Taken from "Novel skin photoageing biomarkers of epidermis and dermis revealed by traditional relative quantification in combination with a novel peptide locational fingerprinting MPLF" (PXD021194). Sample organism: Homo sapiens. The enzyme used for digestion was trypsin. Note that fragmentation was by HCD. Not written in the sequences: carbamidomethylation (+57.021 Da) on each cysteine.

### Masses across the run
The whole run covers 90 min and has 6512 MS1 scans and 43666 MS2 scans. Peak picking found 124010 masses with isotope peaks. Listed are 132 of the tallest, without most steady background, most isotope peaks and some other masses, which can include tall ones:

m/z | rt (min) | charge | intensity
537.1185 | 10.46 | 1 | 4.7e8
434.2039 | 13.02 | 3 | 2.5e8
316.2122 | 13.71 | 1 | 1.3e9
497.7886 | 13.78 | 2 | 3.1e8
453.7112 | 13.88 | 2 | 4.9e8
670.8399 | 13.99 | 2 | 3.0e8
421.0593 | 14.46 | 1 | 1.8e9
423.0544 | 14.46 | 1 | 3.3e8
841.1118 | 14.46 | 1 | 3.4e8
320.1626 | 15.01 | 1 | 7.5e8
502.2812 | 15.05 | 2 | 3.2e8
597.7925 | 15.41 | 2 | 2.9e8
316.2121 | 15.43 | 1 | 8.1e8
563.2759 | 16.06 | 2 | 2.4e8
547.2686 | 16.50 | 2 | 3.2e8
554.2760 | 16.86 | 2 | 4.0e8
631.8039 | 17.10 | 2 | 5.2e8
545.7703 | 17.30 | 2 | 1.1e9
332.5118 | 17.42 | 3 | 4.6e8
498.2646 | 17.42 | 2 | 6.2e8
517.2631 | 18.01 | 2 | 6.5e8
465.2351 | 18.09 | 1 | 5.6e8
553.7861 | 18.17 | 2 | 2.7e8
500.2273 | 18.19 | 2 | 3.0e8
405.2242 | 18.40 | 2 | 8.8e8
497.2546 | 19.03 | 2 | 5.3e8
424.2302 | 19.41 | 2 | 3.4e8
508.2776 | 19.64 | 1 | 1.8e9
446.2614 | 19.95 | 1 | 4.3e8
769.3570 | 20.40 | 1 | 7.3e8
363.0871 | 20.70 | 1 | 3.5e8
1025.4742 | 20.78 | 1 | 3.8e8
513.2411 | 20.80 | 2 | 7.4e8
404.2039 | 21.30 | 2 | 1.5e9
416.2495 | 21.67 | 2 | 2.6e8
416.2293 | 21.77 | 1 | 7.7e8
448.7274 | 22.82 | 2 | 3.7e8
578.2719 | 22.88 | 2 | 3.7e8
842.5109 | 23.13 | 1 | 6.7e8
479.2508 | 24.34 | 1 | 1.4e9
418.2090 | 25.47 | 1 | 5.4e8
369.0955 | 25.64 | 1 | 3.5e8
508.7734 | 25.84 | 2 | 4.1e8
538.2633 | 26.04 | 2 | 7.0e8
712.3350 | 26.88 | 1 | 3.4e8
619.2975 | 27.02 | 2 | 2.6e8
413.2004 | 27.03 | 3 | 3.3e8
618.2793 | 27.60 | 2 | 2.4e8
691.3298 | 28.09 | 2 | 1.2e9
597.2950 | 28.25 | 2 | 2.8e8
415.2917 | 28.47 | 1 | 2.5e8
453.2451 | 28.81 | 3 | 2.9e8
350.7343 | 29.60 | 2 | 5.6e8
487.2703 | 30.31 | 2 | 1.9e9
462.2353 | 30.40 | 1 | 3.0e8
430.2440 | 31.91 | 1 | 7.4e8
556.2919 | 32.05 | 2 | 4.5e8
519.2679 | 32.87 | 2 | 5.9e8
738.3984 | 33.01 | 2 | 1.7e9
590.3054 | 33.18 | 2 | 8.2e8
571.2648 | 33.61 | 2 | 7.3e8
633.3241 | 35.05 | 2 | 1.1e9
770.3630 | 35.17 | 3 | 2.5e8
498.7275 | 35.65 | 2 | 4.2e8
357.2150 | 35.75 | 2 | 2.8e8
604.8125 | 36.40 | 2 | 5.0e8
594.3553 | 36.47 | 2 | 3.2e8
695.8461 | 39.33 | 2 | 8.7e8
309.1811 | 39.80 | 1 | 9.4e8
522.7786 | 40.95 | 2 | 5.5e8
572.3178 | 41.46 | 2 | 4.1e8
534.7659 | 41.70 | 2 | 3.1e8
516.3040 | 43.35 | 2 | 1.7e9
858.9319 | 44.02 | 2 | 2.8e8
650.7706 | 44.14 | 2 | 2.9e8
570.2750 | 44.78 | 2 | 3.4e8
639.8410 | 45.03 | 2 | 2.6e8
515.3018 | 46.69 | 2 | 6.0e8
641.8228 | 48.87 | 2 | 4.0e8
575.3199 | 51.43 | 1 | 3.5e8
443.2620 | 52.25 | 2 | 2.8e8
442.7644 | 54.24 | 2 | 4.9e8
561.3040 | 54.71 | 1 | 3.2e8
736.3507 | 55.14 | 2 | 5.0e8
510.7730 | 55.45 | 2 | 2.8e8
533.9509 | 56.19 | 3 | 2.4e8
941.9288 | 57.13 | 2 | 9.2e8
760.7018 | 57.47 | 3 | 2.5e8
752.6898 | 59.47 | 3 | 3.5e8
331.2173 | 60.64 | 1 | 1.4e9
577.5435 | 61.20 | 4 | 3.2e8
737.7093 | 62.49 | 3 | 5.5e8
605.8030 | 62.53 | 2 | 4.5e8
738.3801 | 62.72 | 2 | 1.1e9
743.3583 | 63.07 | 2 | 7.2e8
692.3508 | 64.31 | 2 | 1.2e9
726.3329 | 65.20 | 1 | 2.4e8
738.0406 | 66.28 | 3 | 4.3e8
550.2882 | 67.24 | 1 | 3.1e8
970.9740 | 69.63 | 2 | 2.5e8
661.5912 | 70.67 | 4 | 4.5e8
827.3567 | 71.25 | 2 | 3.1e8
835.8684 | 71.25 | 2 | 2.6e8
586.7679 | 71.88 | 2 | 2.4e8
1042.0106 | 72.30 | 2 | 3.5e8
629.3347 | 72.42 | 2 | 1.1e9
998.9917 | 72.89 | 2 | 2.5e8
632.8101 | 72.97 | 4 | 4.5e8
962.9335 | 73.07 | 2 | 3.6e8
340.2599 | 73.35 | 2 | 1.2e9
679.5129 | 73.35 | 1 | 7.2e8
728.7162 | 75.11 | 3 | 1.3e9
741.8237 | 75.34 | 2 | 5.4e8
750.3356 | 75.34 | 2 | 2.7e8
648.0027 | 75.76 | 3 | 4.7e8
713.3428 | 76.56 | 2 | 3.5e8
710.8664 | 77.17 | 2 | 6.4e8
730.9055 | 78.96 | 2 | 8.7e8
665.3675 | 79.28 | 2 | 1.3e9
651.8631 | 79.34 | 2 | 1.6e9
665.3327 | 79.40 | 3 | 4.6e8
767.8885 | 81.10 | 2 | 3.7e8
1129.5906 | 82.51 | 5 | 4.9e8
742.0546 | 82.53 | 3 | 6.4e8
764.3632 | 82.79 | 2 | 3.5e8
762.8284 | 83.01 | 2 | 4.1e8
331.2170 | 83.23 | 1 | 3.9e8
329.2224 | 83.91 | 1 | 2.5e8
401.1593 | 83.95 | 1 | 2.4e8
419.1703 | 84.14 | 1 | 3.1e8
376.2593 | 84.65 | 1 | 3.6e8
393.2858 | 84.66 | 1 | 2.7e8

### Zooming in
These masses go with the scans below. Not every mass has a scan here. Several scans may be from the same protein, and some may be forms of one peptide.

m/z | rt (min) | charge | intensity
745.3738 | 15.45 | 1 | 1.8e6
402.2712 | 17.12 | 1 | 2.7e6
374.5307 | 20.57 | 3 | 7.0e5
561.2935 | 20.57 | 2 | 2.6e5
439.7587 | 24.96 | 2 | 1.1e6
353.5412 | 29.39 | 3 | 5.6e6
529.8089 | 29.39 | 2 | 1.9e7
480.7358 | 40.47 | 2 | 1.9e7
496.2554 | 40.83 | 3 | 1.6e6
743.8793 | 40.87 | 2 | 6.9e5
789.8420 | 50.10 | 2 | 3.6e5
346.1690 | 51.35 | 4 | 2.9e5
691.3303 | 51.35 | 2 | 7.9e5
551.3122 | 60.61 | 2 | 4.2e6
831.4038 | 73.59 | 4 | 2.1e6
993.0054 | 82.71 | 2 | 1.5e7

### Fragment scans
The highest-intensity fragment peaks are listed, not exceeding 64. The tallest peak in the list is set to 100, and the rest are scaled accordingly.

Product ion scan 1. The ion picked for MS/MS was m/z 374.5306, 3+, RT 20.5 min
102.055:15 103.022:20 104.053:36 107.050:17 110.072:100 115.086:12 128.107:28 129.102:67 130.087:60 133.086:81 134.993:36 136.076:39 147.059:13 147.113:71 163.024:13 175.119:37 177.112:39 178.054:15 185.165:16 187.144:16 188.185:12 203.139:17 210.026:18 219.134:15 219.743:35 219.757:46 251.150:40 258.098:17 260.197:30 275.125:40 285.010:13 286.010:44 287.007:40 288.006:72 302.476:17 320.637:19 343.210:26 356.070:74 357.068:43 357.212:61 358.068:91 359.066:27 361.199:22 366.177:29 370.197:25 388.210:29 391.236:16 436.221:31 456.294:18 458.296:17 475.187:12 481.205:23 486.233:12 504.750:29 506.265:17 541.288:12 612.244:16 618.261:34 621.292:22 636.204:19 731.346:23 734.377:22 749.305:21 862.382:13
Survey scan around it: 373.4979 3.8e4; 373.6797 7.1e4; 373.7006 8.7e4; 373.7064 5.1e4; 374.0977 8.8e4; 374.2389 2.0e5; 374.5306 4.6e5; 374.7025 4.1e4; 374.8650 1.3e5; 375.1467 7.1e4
Interpreted peaks: {"104.053": "immonium M", "110.072": "immonium H", "129.102": "y1-H2O", "130.087": "y1-NH3", "147.113": "y1", "251.150": "b2", "260.197": "y2", "366.177": "b6^2", "370.197": "b3-H2O", "388.210": "b3", "391.236": "y3", "436.221": "y7^2", "475.187": "int. LDDM", "481.205": "int. HLDD", "504.750": "y8^2", "506.265": "y4", "621.292": "y5", "731.346": "b6", "734.377": "y6", "862.382": "b7"}
Likeliest peptide: IHHLDDMLK, 99%
From: Tuftelin (TUFT1, Q9NNX1)

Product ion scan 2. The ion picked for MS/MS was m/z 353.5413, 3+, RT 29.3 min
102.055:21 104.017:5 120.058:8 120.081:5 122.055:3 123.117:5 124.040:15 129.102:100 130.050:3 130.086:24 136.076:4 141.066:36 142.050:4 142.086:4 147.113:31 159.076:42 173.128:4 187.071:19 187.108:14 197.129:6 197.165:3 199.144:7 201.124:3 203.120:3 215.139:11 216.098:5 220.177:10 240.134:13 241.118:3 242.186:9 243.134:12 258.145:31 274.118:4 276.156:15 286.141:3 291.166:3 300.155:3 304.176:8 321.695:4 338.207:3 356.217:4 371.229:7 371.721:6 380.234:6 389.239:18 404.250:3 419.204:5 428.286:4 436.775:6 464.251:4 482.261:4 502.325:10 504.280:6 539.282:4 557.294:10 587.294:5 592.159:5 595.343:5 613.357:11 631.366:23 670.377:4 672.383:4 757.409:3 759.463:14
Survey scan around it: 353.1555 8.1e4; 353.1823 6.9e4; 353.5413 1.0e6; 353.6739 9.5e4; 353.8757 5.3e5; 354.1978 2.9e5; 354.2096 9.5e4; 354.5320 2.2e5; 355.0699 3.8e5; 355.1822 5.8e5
Interpreted peaks: {"102.055": "immonium E", "129.102": "y1-H2O", "130.086": "y1-NH3", "147.113": "y1", "159.076": "a2", "187.071": "b2", "215.139": "int. EL-CO", "242.186": "int. LK", "243.134": "int. EL", "258.145": "y2-H2O", "276.156": "y2", "300.155": "b3", "338.207": "int. ELL-H2O", "356.217": "int. ELL", "371.229": "y3-H2O", "371.721": "y6-NH3^2", "380.234": "y6^2", "389.239": "y3", "436.775": "y7^2", "502.325": "y4", "539.282": "b5-H2O", "557.294": "b5", "613.357": "y5-H2O", "631.366": "y5", "670.377": "b6", "759.463": "y6"}
Likeliest peptide: GELKELLEK, 99%
From: Filaggrin-2 (FLG2, Q5D862)

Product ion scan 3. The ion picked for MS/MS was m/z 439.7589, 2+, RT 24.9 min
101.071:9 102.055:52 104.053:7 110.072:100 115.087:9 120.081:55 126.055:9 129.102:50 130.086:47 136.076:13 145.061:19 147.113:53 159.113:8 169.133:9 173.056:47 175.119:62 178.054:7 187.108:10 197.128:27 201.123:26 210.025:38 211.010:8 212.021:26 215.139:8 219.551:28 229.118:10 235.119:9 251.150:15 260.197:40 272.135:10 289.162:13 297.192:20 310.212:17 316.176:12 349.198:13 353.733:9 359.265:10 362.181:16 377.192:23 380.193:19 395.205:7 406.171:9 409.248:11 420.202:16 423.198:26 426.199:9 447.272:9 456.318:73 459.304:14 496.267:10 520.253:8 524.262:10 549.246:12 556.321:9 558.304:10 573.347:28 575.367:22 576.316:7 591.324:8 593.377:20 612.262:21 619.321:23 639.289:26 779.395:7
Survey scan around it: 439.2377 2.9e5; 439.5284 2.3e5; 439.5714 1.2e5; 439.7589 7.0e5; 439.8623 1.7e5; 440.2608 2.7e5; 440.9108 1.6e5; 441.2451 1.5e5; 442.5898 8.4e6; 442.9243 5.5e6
Interpreted peaks: {"102.055": "immonium E", "110.072": "immonium H", "129.102": "y1-H2O", "130.086": "y1-NH3", "145.061": "a1", "147.113": "y1", "173.056": "b1", "260.197": "y2", "297.192": "y5^2", "310.212": "int. PVL", "353.733": "y6^2", "359.265": "y3", "395.205": "a3", "423.198": "b3", "447.272": "int. LHPV", "456.318": "y4", "520.253": "b4", "591.324": "a5", "593.377": "y5", "619.321": "b5"}
Likeliest peptide: [Carbamyl]-ELHPVLK, 90%
From: Filaggrin-2 (FLG2, Q5D862)

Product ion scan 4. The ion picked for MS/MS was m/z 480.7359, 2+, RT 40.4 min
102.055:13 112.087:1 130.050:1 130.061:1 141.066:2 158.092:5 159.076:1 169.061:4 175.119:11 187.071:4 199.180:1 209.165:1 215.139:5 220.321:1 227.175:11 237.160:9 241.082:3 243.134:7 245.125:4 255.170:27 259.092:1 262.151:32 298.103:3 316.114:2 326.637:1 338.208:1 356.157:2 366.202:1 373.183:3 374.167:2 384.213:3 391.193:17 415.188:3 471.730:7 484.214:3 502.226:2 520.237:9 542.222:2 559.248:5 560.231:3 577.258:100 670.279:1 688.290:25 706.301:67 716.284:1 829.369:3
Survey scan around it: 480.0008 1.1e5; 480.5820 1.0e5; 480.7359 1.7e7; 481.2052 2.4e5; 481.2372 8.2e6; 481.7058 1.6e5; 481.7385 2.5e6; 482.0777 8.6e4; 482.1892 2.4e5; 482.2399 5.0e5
Interpreted peaks: {"102.055": "immonium E", "112.087": "immonium R-NH3", "158.092": "y1-NH3", "159.076": "int. EG-CO", "169.061": "int. EG-H2O", "175.119": "y1", "187.071": "int. EG", "215.139": "int. LE-CO", "227.175": "a2", "237.160": "b2-H2O", "241.082": "int. EE-H2O", "243.134": "int. LE", "245.125": "y2-NH3", "255.170": "b2", "259.092": "int. EE", "262.151": "y2", "298.103": "int. EGE-H2O", "316.114": "int. EGE", "366.202": "b3-H2O", "373.183": "y3-H2O", "374.167": "y3-NH3", "384.213": "b3", "391.193": "y3", "471.730": "precursor-H2O^2", "502.226": "y4-H2O", "520.237": "y4", "559.248": "y5-H2O", "560.231": "y5-NH3", "577.258": "y5", "688.290": "y6-H2O", "706.301": "y6"}
Likeliest peptide: [Formyl]-LLEGEESR, 80%
From: Keratin, type II cytoskeletal 1 (KRT1, P04264) (or a close relative), if the peptide is right

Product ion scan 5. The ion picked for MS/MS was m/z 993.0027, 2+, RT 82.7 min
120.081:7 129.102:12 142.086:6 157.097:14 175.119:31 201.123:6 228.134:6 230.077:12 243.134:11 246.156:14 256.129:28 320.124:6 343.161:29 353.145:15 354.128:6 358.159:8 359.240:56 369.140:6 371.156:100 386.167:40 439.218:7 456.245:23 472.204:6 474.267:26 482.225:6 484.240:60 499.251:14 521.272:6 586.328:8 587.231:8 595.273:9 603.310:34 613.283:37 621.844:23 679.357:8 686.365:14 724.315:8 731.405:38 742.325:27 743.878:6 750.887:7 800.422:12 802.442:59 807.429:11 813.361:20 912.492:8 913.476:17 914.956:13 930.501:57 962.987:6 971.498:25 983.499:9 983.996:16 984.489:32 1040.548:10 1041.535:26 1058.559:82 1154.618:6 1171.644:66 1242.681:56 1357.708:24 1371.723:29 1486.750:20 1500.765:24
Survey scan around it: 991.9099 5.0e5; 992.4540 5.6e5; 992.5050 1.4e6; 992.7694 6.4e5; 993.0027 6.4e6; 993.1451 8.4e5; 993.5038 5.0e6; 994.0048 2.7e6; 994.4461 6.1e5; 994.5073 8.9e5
Interpreted peaks: {"129.102": "a1", "157.097": "b1", "175.119": "y1", "230.077": "int. ND", "243.134": "int. LE", "246.156": "y2", "343.161": "int. NDL", "358.159": "int. DLE", "359.240": "y3", "369.140": "b3-NH3", "386.167": "b3", "472.204": "int. NDLE", "474.267": "y4", "482.225": "b4-NH3", "499.251": "b4", "521.272": "y9-NH3^2", "586.328": "y10^2", "603.310": "y5", "621.844": "y11^2", "679.357": "y12^2", "731.405": "y6", "743.878": "y13^2", "800.422": "y14^2", "802.442": "y7", "912.492": "y8-H2O", "913.476": "y8-NH3", "914.956": "y16^2", "930.501": "y8", "983.996": "precursor-H2O^2", "984.489": "precursor-NH3^2", "1040.548": "y9-H2O", "1041.535": "y9-NH3", "1058.559": "y9", "1154.618": "y10-NH3", "1171.644": "y10", "1242.681": "y11", "1357.708": "y12", "1486.750": "y13"}
Likeliest peptide: [Carbamyl]-LNDLEDALQQAKEDLAR, 85%
From: Keratin, type II cytoskeletal 1 (KRT1, P04264) (or a close relative)

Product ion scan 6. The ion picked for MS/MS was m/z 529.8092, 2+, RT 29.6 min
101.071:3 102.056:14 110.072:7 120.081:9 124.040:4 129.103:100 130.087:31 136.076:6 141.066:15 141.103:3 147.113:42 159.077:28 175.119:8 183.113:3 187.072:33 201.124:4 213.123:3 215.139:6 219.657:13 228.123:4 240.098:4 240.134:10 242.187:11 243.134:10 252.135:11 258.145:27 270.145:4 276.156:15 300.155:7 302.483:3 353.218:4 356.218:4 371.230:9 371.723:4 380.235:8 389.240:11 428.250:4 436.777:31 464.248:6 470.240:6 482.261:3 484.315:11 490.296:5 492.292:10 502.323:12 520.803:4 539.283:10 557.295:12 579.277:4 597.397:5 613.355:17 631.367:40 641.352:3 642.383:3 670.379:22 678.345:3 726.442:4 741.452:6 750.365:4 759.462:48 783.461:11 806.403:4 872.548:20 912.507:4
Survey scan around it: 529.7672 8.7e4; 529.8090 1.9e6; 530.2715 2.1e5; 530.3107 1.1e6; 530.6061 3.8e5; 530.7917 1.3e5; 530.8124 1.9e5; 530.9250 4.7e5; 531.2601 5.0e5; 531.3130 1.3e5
Same neutral mass as scan 2, in a different charge state and at about the same time. The peaks in common include that scan's y1, y2, y3, y4, y5, y6, y6^2 and y7^2.
Interpreted peaks: {"102.056": "immonium E", "129.103": "y1-H2O", "130.087": "y1-NH3", "147.113": "y1", "159.077": "a2", "187.072": "b2", "215.139": "int. EL-CO", "242.187": "int. LK", "243.134": "int. EL", "258.145": "y2-H2O", "270.145": "b5-H2O^2", "276.156": "y2", "300.155": "b3", "356.218": "int. ELL", "371.230": "y3-H2O", "371.723": "y6-NH3^2", "380.235": "y6^2", "389.240": "y3", "428.250": "b4", "436.777": "y7^2", "484.315": "y4-H2O", "492.292": "y8-H2O^2", "502.323": "y4", "520.803": "precursor-H2O^2", "539.283": "b5-H2O", "557.295": "b5", "613.355": "y5-H2O", "631.367": "y5", "642.383": "a6", "670.379": "b6", "741.452": "y6-H2O", "759.462": "y6", "783.461": "b7", "872.548": "y7", "912.507": "b8"}
Likeliest peptide: GELKELLEK, 99%
From: Filaggrin-2 (FLG2, Q5D862)

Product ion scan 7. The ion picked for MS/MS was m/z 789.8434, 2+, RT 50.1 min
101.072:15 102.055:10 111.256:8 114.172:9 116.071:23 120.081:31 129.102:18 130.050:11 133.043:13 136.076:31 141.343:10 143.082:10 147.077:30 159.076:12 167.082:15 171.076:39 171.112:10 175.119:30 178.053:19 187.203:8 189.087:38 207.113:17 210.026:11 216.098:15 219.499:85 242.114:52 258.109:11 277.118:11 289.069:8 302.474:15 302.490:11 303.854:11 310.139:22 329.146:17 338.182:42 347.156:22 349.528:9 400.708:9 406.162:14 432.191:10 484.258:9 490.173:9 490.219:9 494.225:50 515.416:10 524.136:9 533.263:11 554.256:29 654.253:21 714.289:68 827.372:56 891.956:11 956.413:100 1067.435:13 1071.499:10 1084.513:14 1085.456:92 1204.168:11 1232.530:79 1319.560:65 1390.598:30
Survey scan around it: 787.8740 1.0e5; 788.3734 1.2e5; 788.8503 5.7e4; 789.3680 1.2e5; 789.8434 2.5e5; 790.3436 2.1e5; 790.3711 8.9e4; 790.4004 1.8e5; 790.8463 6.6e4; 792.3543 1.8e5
Interpreted peaks: {"102.055": "immonium E", "120.081": "immonium F", "133.043": "immonium C(cam)", "136.076": "immonium Y", "159.076": "int. AS", "171.076": "b2-H2O", "175.119": "y1", "189.087": "b2", "242.114": "b3-H2O", "277.118": "int. FE", "329.146": "b4-H2O", "338.182": "y2", "347.156": "b4", "406.162": "int. FEE", "494.225": "b5", "554.256": "y4", "714.289": "y5", "827.372": "y6", "956.413": "y7", "1085.456": "y8", "1232.530": "y9", "1319.560": "y10", "1390.598": "y11"}
Likeliest peptide: STASFEELCSEYR, 99%
From: Serine protease inhibitor Kazal-type 5 (SPINK5, Q9NQ38)

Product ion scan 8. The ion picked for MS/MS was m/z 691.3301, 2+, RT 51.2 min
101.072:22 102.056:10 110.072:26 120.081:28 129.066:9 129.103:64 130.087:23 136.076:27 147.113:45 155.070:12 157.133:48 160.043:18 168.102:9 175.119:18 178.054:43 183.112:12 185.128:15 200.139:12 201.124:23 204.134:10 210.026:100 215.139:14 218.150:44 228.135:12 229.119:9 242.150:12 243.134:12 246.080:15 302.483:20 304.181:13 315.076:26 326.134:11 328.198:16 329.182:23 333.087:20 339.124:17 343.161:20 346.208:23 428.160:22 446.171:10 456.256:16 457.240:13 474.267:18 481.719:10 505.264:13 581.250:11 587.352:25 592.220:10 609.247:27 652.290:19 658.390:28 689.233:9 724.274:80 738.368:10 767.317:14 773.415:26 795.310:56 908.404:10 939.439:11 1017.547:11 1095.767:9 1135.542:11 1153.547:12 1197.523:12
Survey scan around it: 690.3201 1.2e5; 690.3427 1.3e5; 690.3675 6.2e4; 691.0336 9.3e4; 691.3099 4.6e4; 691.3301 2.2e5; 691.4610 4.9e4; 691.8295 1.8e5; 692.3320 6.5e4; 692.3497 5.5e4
Interpreted peaks: {"101.072": "immonium Q", "129.103": "y1-H2O", "130.087": "y1-NH3", "147.113": "y1", "200.139": "a2", "201.124": "y2-NH3", "218.150": "y2", "228.135": "b2", "326.134": "b3-NH3", "328.198": "y3-H2O", "329.182": "y3-NH3", "343.161": "b3", "346.208": "y3", "456.256": "y4-H2O", "457.240": "y4-NH3", "474.267": "y4", "581.250": "a5", "587.352": "y5", "592.220": "b5-NH3", "609.247": "b5", "658.390": "y6", "724.274": "b6", "767.317": "a7", "773.415": "y7", "795.310": "b7"}
Likeliest peptide: LNDLEDALQQAK with an aluminium ion in place of three protons (+23.958 Da); the site is not settled, 90%
From: Keratin, type II cytoskeletal 1 (KRT1, P04264) (or a close relative)

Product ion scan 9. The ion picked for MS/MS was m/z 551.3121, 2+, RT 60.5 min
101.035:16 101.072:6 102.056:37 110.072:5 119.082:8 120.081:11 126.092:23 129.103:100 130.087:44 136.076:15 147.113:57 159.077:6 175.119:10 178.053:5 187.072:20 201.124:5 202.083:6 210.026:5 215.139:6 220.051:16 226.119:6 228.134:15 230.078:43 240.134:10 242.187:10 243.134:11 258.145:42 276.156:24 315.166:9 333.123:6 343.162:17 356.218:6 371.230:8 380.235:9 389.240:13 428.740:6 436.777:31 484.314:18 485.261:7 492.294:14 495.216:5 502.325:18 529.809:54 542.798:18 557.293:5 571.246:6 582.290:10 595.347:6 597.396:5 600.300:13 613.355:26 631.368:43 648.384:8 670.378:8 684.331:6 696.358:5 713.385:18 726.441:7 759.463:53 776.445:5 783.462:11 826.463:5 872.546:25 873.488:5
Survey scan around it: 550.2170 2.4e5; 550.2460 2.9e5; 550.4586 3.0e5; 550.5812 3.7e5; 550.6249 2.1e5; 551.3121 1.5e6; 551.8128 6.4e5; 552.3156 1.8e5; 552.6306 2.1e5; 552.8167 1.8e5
Compared with scan 6, the neutral mass is about 43.01 Da heavier. The peaks in common include scan 6's y2, y3, y4, y5, y6, y6^2, y7 and y7^2. Shifted by that mass: that scan's b2 to 230.078, b3 to 343.162, b5 to 600.300, b6 to 713.385, b7 to 826.463.
Interpreted peaks: {"101.035": "b1", "102.056": "immonium E", "129.103": "y1-H2O", "130.087": "y1-NH3", "147.113": "y1", "202.083": "a2", "215.139": "int. EL-CO", "230.078": "b2", "242.187": "int. LK", "243.134": "int. EL", "258.145": "y2-H2O", "276.156": "y2", "315.166": "a3", "343.162": "b3", "356.218": "int. ELL", "371.230": "y3-H2O", "380.235": "y6^2", "389.240": "y3", "436.777": "y7^2", "484.314": "y4-H2O", "485.261": "int. ELLE", "492.294": "y8-H2O^2", "502.325": "y4", "542.798": "precursor-NH3^2", "582.290": "b5-H2O", "600.300": "b5", "613.355": "y5-H2O", "631.368": "y5", "696.358": "b6-NH3", "713.385": "b6", "759.463": "y6", "826.463": "b7", "872.546": "y7"}
Likeliest peptide: [Carbamyl]-GELKELLEK, 90%
From: Filaggrin-2 (FLG2, Q5D862)

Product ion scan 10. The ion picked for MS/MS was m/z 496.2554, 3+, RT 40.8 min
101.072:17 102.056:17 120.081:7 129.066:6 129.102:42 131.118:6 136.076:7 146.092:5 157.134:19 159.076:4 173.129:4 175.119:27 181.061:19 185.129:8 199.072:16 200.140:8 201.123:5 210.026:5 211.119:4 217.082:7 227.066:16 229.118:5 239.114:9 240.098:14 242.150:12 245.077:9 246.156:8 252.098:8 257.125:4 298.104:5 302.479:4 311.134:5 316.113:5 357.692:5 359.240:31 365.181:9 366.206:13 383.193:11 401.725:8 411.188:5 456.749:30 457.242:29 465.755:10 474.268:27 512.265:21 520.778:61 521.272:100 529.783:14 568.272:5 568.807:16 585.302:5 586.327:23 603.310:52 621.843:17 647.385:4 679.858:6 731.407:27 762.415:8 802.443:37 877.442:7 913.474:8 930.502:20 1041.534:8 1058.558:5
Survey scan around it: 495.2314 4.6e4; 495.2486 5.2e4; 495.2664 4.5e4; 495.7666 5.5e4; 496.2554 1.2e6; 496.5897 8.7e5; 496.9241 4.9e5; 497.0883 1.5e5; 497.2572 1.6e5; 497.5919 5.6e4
Against scan 5, the neutral mass is about 498.25 Da lighter. Shared peaks include scan 5's y4, y5, y6, y7, y8, y9, y10^2 and y11^2.
Interpreted peaks: {"101.072": "immonium Q", "102.056": "a1", "157.134": "int. AL-CO", "175.119": "y1", "185.129": "int. AL", "200.140": "int. AK", "201.123": "int. DL-CO", "217.082": "a2", "227.066": "b2-H2O", "229.118": "int. DL", "242.150": "int. LQ", "245.077": "b2", "246.156": "y2", "257.125": "int. QQ", "298.104": "b3-H2O", "316.113": "b3", "357.692": "y6-NH3^2", "359.240": "y3", "366.206": "y6^2", "401.725": "y7^2", "411.188": "b4-H2O", "456.749": "y8-H2O^2", "457.242": "y4-NH3", "465.755": "y8^2", "474.268": "y4", "520.778": "y9-H2O^2", "521.272": "y9-NH3^2", "529.783": "y9^2", "585.302": "y5-H2O", "586.327": "y10^2", "603.310": "y5", "621.843": "y11^2", "731.407": "y6", "802.443": "y7", "913.474": "y8-NH3", "930.502": "y8", "1041.534": "y9-NH3", "1058.558": "y9"}
Likeliest peptide: EDALQQAKEDLAR, 99%
From: Keratin, type II cytoskeletal 1 (KRT1, P04264) (or a close relative)

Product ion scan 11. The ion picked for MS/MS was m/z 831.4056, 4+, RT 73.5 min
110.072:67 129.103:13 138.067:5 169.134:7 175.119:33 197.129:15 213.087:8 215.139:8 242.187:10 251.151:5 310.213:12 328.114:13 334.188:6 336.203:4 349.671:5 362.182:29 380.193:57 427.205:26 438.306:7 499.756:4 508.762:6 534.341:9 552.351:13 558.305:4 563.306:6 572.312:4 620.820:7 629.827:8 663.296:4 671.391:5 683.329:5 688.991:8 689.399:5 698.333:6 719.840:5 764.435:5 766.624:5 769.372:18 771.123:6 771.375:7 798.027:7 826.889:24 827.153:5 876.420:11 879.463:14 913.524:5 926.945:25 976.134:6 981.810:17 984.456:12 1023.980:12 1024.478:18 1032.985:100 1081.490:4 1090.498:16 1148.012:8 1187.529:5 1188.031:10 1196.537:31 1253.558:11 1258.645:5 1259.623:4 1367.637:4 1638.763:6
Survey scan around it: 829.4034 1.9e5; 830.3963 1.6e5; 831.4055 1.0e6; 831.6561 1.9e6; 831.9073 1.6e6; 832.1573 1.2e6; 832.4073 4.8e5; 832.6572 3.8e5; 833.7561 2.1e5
Interpreted peaks: {"110.072": "immonium H", "169.134": "int. PV-CO", "175.119": "y1", "197.129": "int. PV", "213.087": "int. PD", "215.139": "a2", "242.187": "int. LK", "251.151": "int. LH", "310.213": "int. PVL", "328.114": "int. PDD", "334.188": "int. HPV", "349.671": "y5^2", "362.182": "b3-H2O", "380.193": "b3", "427.205": "y3", "438.306": "int. PVLK", "552.351": "int. PVLKN", "558.305": "b5-H2O", "563.306": "b10-H2O^2", "572.312": "b10^2", "620.820": "b11-H2O^2", "629.827": "b11^2", "663.296": "y10^2", "671.391": "b6-H2O", "688.991": "y17^3", "689.399": "b6", "698.333": "y5", "719.840": "y11^2", "769.372": "y12^2", "798.027": "y20^3", "826.889": "y13^2", "827.153": "precursor-NH3^4", "876.420": "y14^2", "913.524": "b8-H2O", "926.945": "y15^2", "981.810": "y25^3", "984.456": "y16^2", "1023.980": "y17-H2O^2", "1024.478": "y17-NH3^2", "1032.985": "y17^2", "1081.490": "y18-H2O^2", "1090.498": "y18^2", "1148.012": "y19^2", "1187.529": "y20-H2O^2", "1188.031": "y20-NH3^2", "1196.537": "y20^2", "1253.558": "y21^2", "1258.645": "b11"}
Likeliest peptide: ELHPVLKNPDDPDTVDVIMHMLDRDHDR, 99%
From: Filaggrin-2 (FLG2, Q5D862)

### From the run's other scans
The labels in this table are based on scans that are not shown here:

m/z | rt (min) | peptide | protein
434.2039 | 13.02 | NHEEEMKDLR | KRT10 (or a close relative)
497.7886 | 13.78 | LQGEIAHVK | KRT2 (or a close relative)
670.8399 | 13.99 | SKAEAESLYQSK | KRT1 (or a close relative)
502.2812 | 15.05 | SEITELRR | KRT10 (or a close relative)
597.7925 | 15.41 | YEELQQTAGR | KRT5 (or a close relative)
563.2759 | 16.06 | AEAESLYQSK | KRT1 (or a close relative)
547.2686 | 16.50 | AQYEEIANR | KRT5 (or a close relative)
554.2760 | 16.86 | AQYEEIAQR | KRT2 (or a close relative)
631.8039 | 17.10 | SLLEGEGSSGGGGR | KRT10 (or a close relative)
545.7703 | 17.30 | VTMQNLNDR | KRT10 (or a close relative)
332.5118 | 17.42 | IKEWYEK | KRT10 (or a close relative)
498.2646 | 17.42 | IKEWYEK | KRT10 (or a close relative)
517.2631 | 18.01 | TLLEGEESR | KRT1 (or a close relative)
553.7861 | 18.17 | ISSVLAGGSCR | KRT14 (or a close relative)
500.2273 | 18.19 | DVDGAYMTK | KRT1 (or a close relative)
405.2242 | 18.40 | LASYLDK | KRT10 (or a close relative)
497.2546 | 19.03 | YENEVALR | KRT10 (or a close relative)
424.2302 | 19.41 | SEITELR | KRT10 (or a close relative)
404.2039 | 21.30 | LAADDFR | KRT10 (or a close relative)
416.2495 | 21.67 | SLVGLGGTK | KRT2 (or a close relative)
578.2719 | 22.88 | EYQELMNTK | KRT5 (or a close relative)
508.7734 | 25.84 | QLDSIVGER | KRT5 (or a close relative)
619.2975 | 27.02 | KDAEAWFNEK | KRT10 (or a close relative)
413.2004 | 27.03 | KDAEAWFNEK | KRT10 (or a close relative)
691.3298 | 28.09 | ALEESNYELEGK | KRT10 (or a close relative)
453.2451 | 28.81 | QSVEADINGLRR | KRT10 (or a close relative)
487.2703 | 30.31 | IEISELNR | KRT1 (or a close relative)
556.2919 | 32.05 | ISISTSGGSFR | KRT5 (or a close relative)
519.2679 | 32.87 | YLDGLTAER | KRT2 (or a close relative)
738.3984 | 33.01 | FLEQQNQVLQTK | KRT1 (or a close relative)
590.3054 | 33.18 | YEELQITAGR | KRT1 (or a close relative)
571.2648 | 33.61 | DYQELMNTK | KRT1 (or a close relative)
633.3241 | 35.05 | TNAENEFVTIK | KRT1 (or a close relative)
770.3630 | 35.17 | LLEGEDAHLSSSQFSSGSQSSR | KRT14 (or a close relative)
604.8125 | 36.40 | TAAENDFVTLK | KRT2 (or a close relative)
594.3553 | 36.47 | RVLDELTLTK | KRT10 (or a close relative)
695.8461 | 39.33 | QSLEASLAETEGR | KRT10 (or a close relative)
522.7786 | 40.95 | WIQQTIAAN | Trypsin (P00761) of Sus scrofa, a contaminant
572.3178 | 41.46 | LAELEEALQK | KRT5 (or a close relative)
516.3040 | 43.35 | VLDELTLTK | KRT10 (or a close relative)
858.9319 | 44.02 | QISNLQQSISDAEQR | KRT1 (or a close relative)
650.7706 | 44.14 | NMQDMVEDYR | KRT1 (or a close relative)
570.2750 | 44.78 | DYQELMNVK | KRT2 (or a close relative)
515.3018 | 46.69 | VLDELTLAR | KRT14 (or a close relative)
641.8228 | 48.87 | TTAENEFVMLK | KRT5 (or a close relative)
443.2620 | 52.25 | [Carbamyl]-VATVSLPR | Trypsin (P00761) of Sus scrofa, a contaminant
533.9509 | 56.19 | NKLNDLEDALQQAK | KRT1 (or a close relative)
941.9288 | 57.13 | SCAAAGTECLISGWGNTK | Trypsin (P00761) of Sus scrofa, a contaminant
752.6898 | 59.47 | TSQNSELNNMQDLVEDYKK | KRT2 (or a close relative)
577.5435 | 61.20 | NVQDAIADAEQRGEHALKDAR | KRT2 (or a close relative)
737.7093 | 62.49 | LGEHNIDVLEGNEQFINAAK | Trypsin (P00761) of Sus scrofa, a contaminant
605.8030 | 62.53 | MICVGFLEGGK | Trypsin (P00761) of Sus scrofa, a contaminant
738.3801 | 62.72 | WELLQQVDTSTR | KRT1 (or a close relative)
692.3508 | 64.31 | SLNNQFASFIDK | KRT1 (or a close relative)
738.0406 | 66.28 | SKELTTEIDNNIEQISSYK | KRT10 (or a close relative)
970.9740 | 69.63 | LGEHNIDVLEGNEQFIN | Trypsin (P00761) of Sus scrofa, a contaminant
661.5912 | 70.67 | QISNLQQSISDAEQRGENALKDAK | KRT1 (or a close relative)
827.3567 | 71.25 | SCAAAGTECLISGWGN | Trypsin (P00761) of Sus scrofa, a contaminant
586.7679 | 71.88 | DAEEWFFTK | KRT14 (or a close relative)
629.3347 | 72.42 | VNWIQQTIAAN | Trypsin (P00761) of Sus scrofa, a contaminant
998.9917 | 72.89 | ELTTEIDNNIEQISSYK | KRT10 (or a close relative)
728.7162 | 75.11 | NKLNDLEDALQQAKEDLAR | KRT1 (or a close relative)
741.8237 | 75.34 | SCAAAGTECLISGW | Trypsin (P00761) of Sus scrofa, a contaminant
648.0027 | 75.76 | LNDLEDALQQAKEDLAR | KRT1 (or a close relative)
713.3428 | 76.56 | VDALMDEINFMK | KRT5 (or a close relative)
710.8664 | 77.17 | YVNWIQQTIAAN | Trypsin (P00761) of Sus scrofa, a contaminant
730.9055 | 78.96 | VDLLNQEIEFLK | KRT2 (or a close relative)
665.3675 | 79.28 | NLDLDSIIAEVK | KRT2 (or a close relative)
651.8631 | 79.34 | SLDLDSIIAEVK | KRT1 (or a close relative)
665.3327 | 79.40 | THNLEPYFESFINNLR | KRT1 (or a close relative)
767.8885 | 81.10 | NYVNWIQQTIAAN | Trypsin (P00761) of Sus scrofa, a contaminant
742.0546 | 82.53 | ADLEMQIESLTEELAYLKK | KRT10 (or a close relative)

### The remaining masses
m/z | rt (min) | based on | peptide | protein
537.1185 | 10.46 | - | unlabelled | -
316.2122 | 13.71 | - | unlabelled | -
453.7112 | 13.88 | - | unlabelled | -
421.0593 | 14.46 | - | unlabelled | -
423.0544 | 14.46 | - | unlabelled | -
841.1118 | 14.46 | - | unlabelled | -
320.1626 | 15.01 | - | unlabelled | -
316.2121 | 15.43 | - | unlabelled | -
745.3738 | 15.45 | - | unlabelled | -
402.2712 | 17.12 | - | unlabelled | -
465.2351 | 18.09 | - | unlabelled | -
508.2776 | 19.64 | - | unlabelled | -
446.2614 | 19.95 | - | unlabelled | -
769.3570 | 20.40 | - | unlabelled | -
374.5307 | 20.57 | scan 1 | IHHLDDMLK | TUFT1
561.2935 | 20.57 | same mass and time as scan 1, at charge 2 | IHHLDDMLK | TUFT1
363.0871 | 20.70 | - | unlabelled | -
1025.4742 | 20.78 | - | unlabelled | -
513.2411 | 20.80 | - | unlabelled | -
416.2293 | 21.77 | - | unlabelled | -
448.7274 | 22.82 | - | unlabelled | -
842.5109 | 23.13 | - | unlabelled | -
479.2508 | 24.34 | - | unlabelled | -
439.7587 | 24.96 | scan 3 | [Carbamyl]-ELHPVLK | FLG2
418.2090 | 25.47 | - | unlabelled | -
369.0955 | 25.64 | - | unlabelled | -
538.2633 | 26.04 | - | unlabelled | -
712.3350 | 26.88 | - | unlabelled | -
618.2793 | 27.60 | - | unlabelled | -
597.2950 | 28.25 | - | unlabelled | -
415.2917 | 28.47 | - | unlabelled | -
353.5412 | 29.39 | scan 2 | GELKELLEK | FLG2
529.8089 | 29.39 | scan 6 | GELKELLEK | FLG2
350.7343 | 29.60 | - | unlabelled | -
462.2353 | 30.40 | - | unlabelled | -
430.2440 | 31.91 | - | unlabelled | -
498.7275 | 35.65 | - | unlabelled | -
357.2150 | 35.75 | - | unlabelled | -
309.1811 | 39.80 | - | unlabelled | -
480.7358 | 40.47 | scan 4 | [Formyl]-LLEGEESR (uncertain) | KRT1 (or a close relative), if the peptide is right
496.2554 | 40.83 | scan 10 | EDALQQAKEDLAR | KRT1 (or a close relative)
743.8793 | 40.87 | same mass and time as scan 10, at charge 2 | EDALQQAKEDLAR | KRT1 (or a close relative)
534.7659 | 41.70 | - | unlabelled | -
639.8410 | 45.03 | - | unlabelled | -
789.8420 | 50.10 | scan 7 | STASFEELCSEYR | SPINK5
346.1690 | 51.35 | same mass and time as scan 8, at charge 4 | LNDLEDALQQAK, carrying an aluminium ion in place of three protons (+23.958 Da) at an undetermined site | KRT1 (or a close relative)
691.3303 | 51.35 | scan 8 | LNDLEDALQQAK, carrying an aluminium ion in place of three protons (+23.958 Da) at an undetermined site | KRT1 (or a close relative)
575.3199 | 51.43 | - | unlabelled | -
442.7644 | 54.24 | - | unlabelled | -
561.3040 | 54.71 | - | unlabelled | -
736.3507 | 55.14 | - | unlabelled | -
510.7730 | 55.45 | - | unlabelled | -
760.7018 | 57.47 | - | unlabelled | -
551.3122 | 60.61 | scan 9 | [Carbamyl]-GELKELLEK | FLG2
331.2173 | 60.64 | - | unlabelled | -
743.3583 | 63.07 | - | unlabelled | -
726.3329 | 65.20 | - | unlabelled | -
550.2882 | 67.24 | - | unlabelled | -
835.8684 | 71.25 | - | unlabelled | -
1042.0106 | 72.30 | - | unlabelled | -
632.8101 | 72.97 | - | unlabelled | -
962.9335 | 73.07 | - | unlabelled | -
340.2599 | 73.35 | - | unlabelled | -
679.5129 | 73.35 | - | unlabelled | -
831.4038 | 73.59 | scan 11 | ELHPVLKNPDDPDTVDVIMHMLDRDHDR | FLG2
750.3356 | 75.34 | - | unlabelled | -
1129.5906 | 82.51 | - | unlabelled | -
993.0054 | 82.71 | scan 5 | [Carbamyl]-LNDLEDALQQAKEDLAR | KRT1 (or a close relative)
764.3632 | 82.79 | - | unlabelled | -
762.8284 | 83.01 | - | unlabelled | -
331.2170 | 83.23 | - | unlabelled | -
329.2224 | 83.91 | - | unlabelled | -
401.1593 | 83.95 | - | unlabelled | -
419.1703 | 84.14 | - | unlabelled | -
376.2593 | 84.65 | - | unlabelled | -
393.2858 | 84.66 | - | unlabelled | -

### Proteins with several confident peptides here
- Scans 2, 3, 6, 9 and 11: 3 peptides of Filaggrin-2 (FLG2, Q5D862). These scans cover residues 31-67 of its 2391 residues.
- Scans 5, 8 and 10: 3 peptides of Keratin, type II cytoskeletal 1 (KRT1, P04264). These scans cover residues 444-460 of its 644 residues. Scan 4 may belong here too.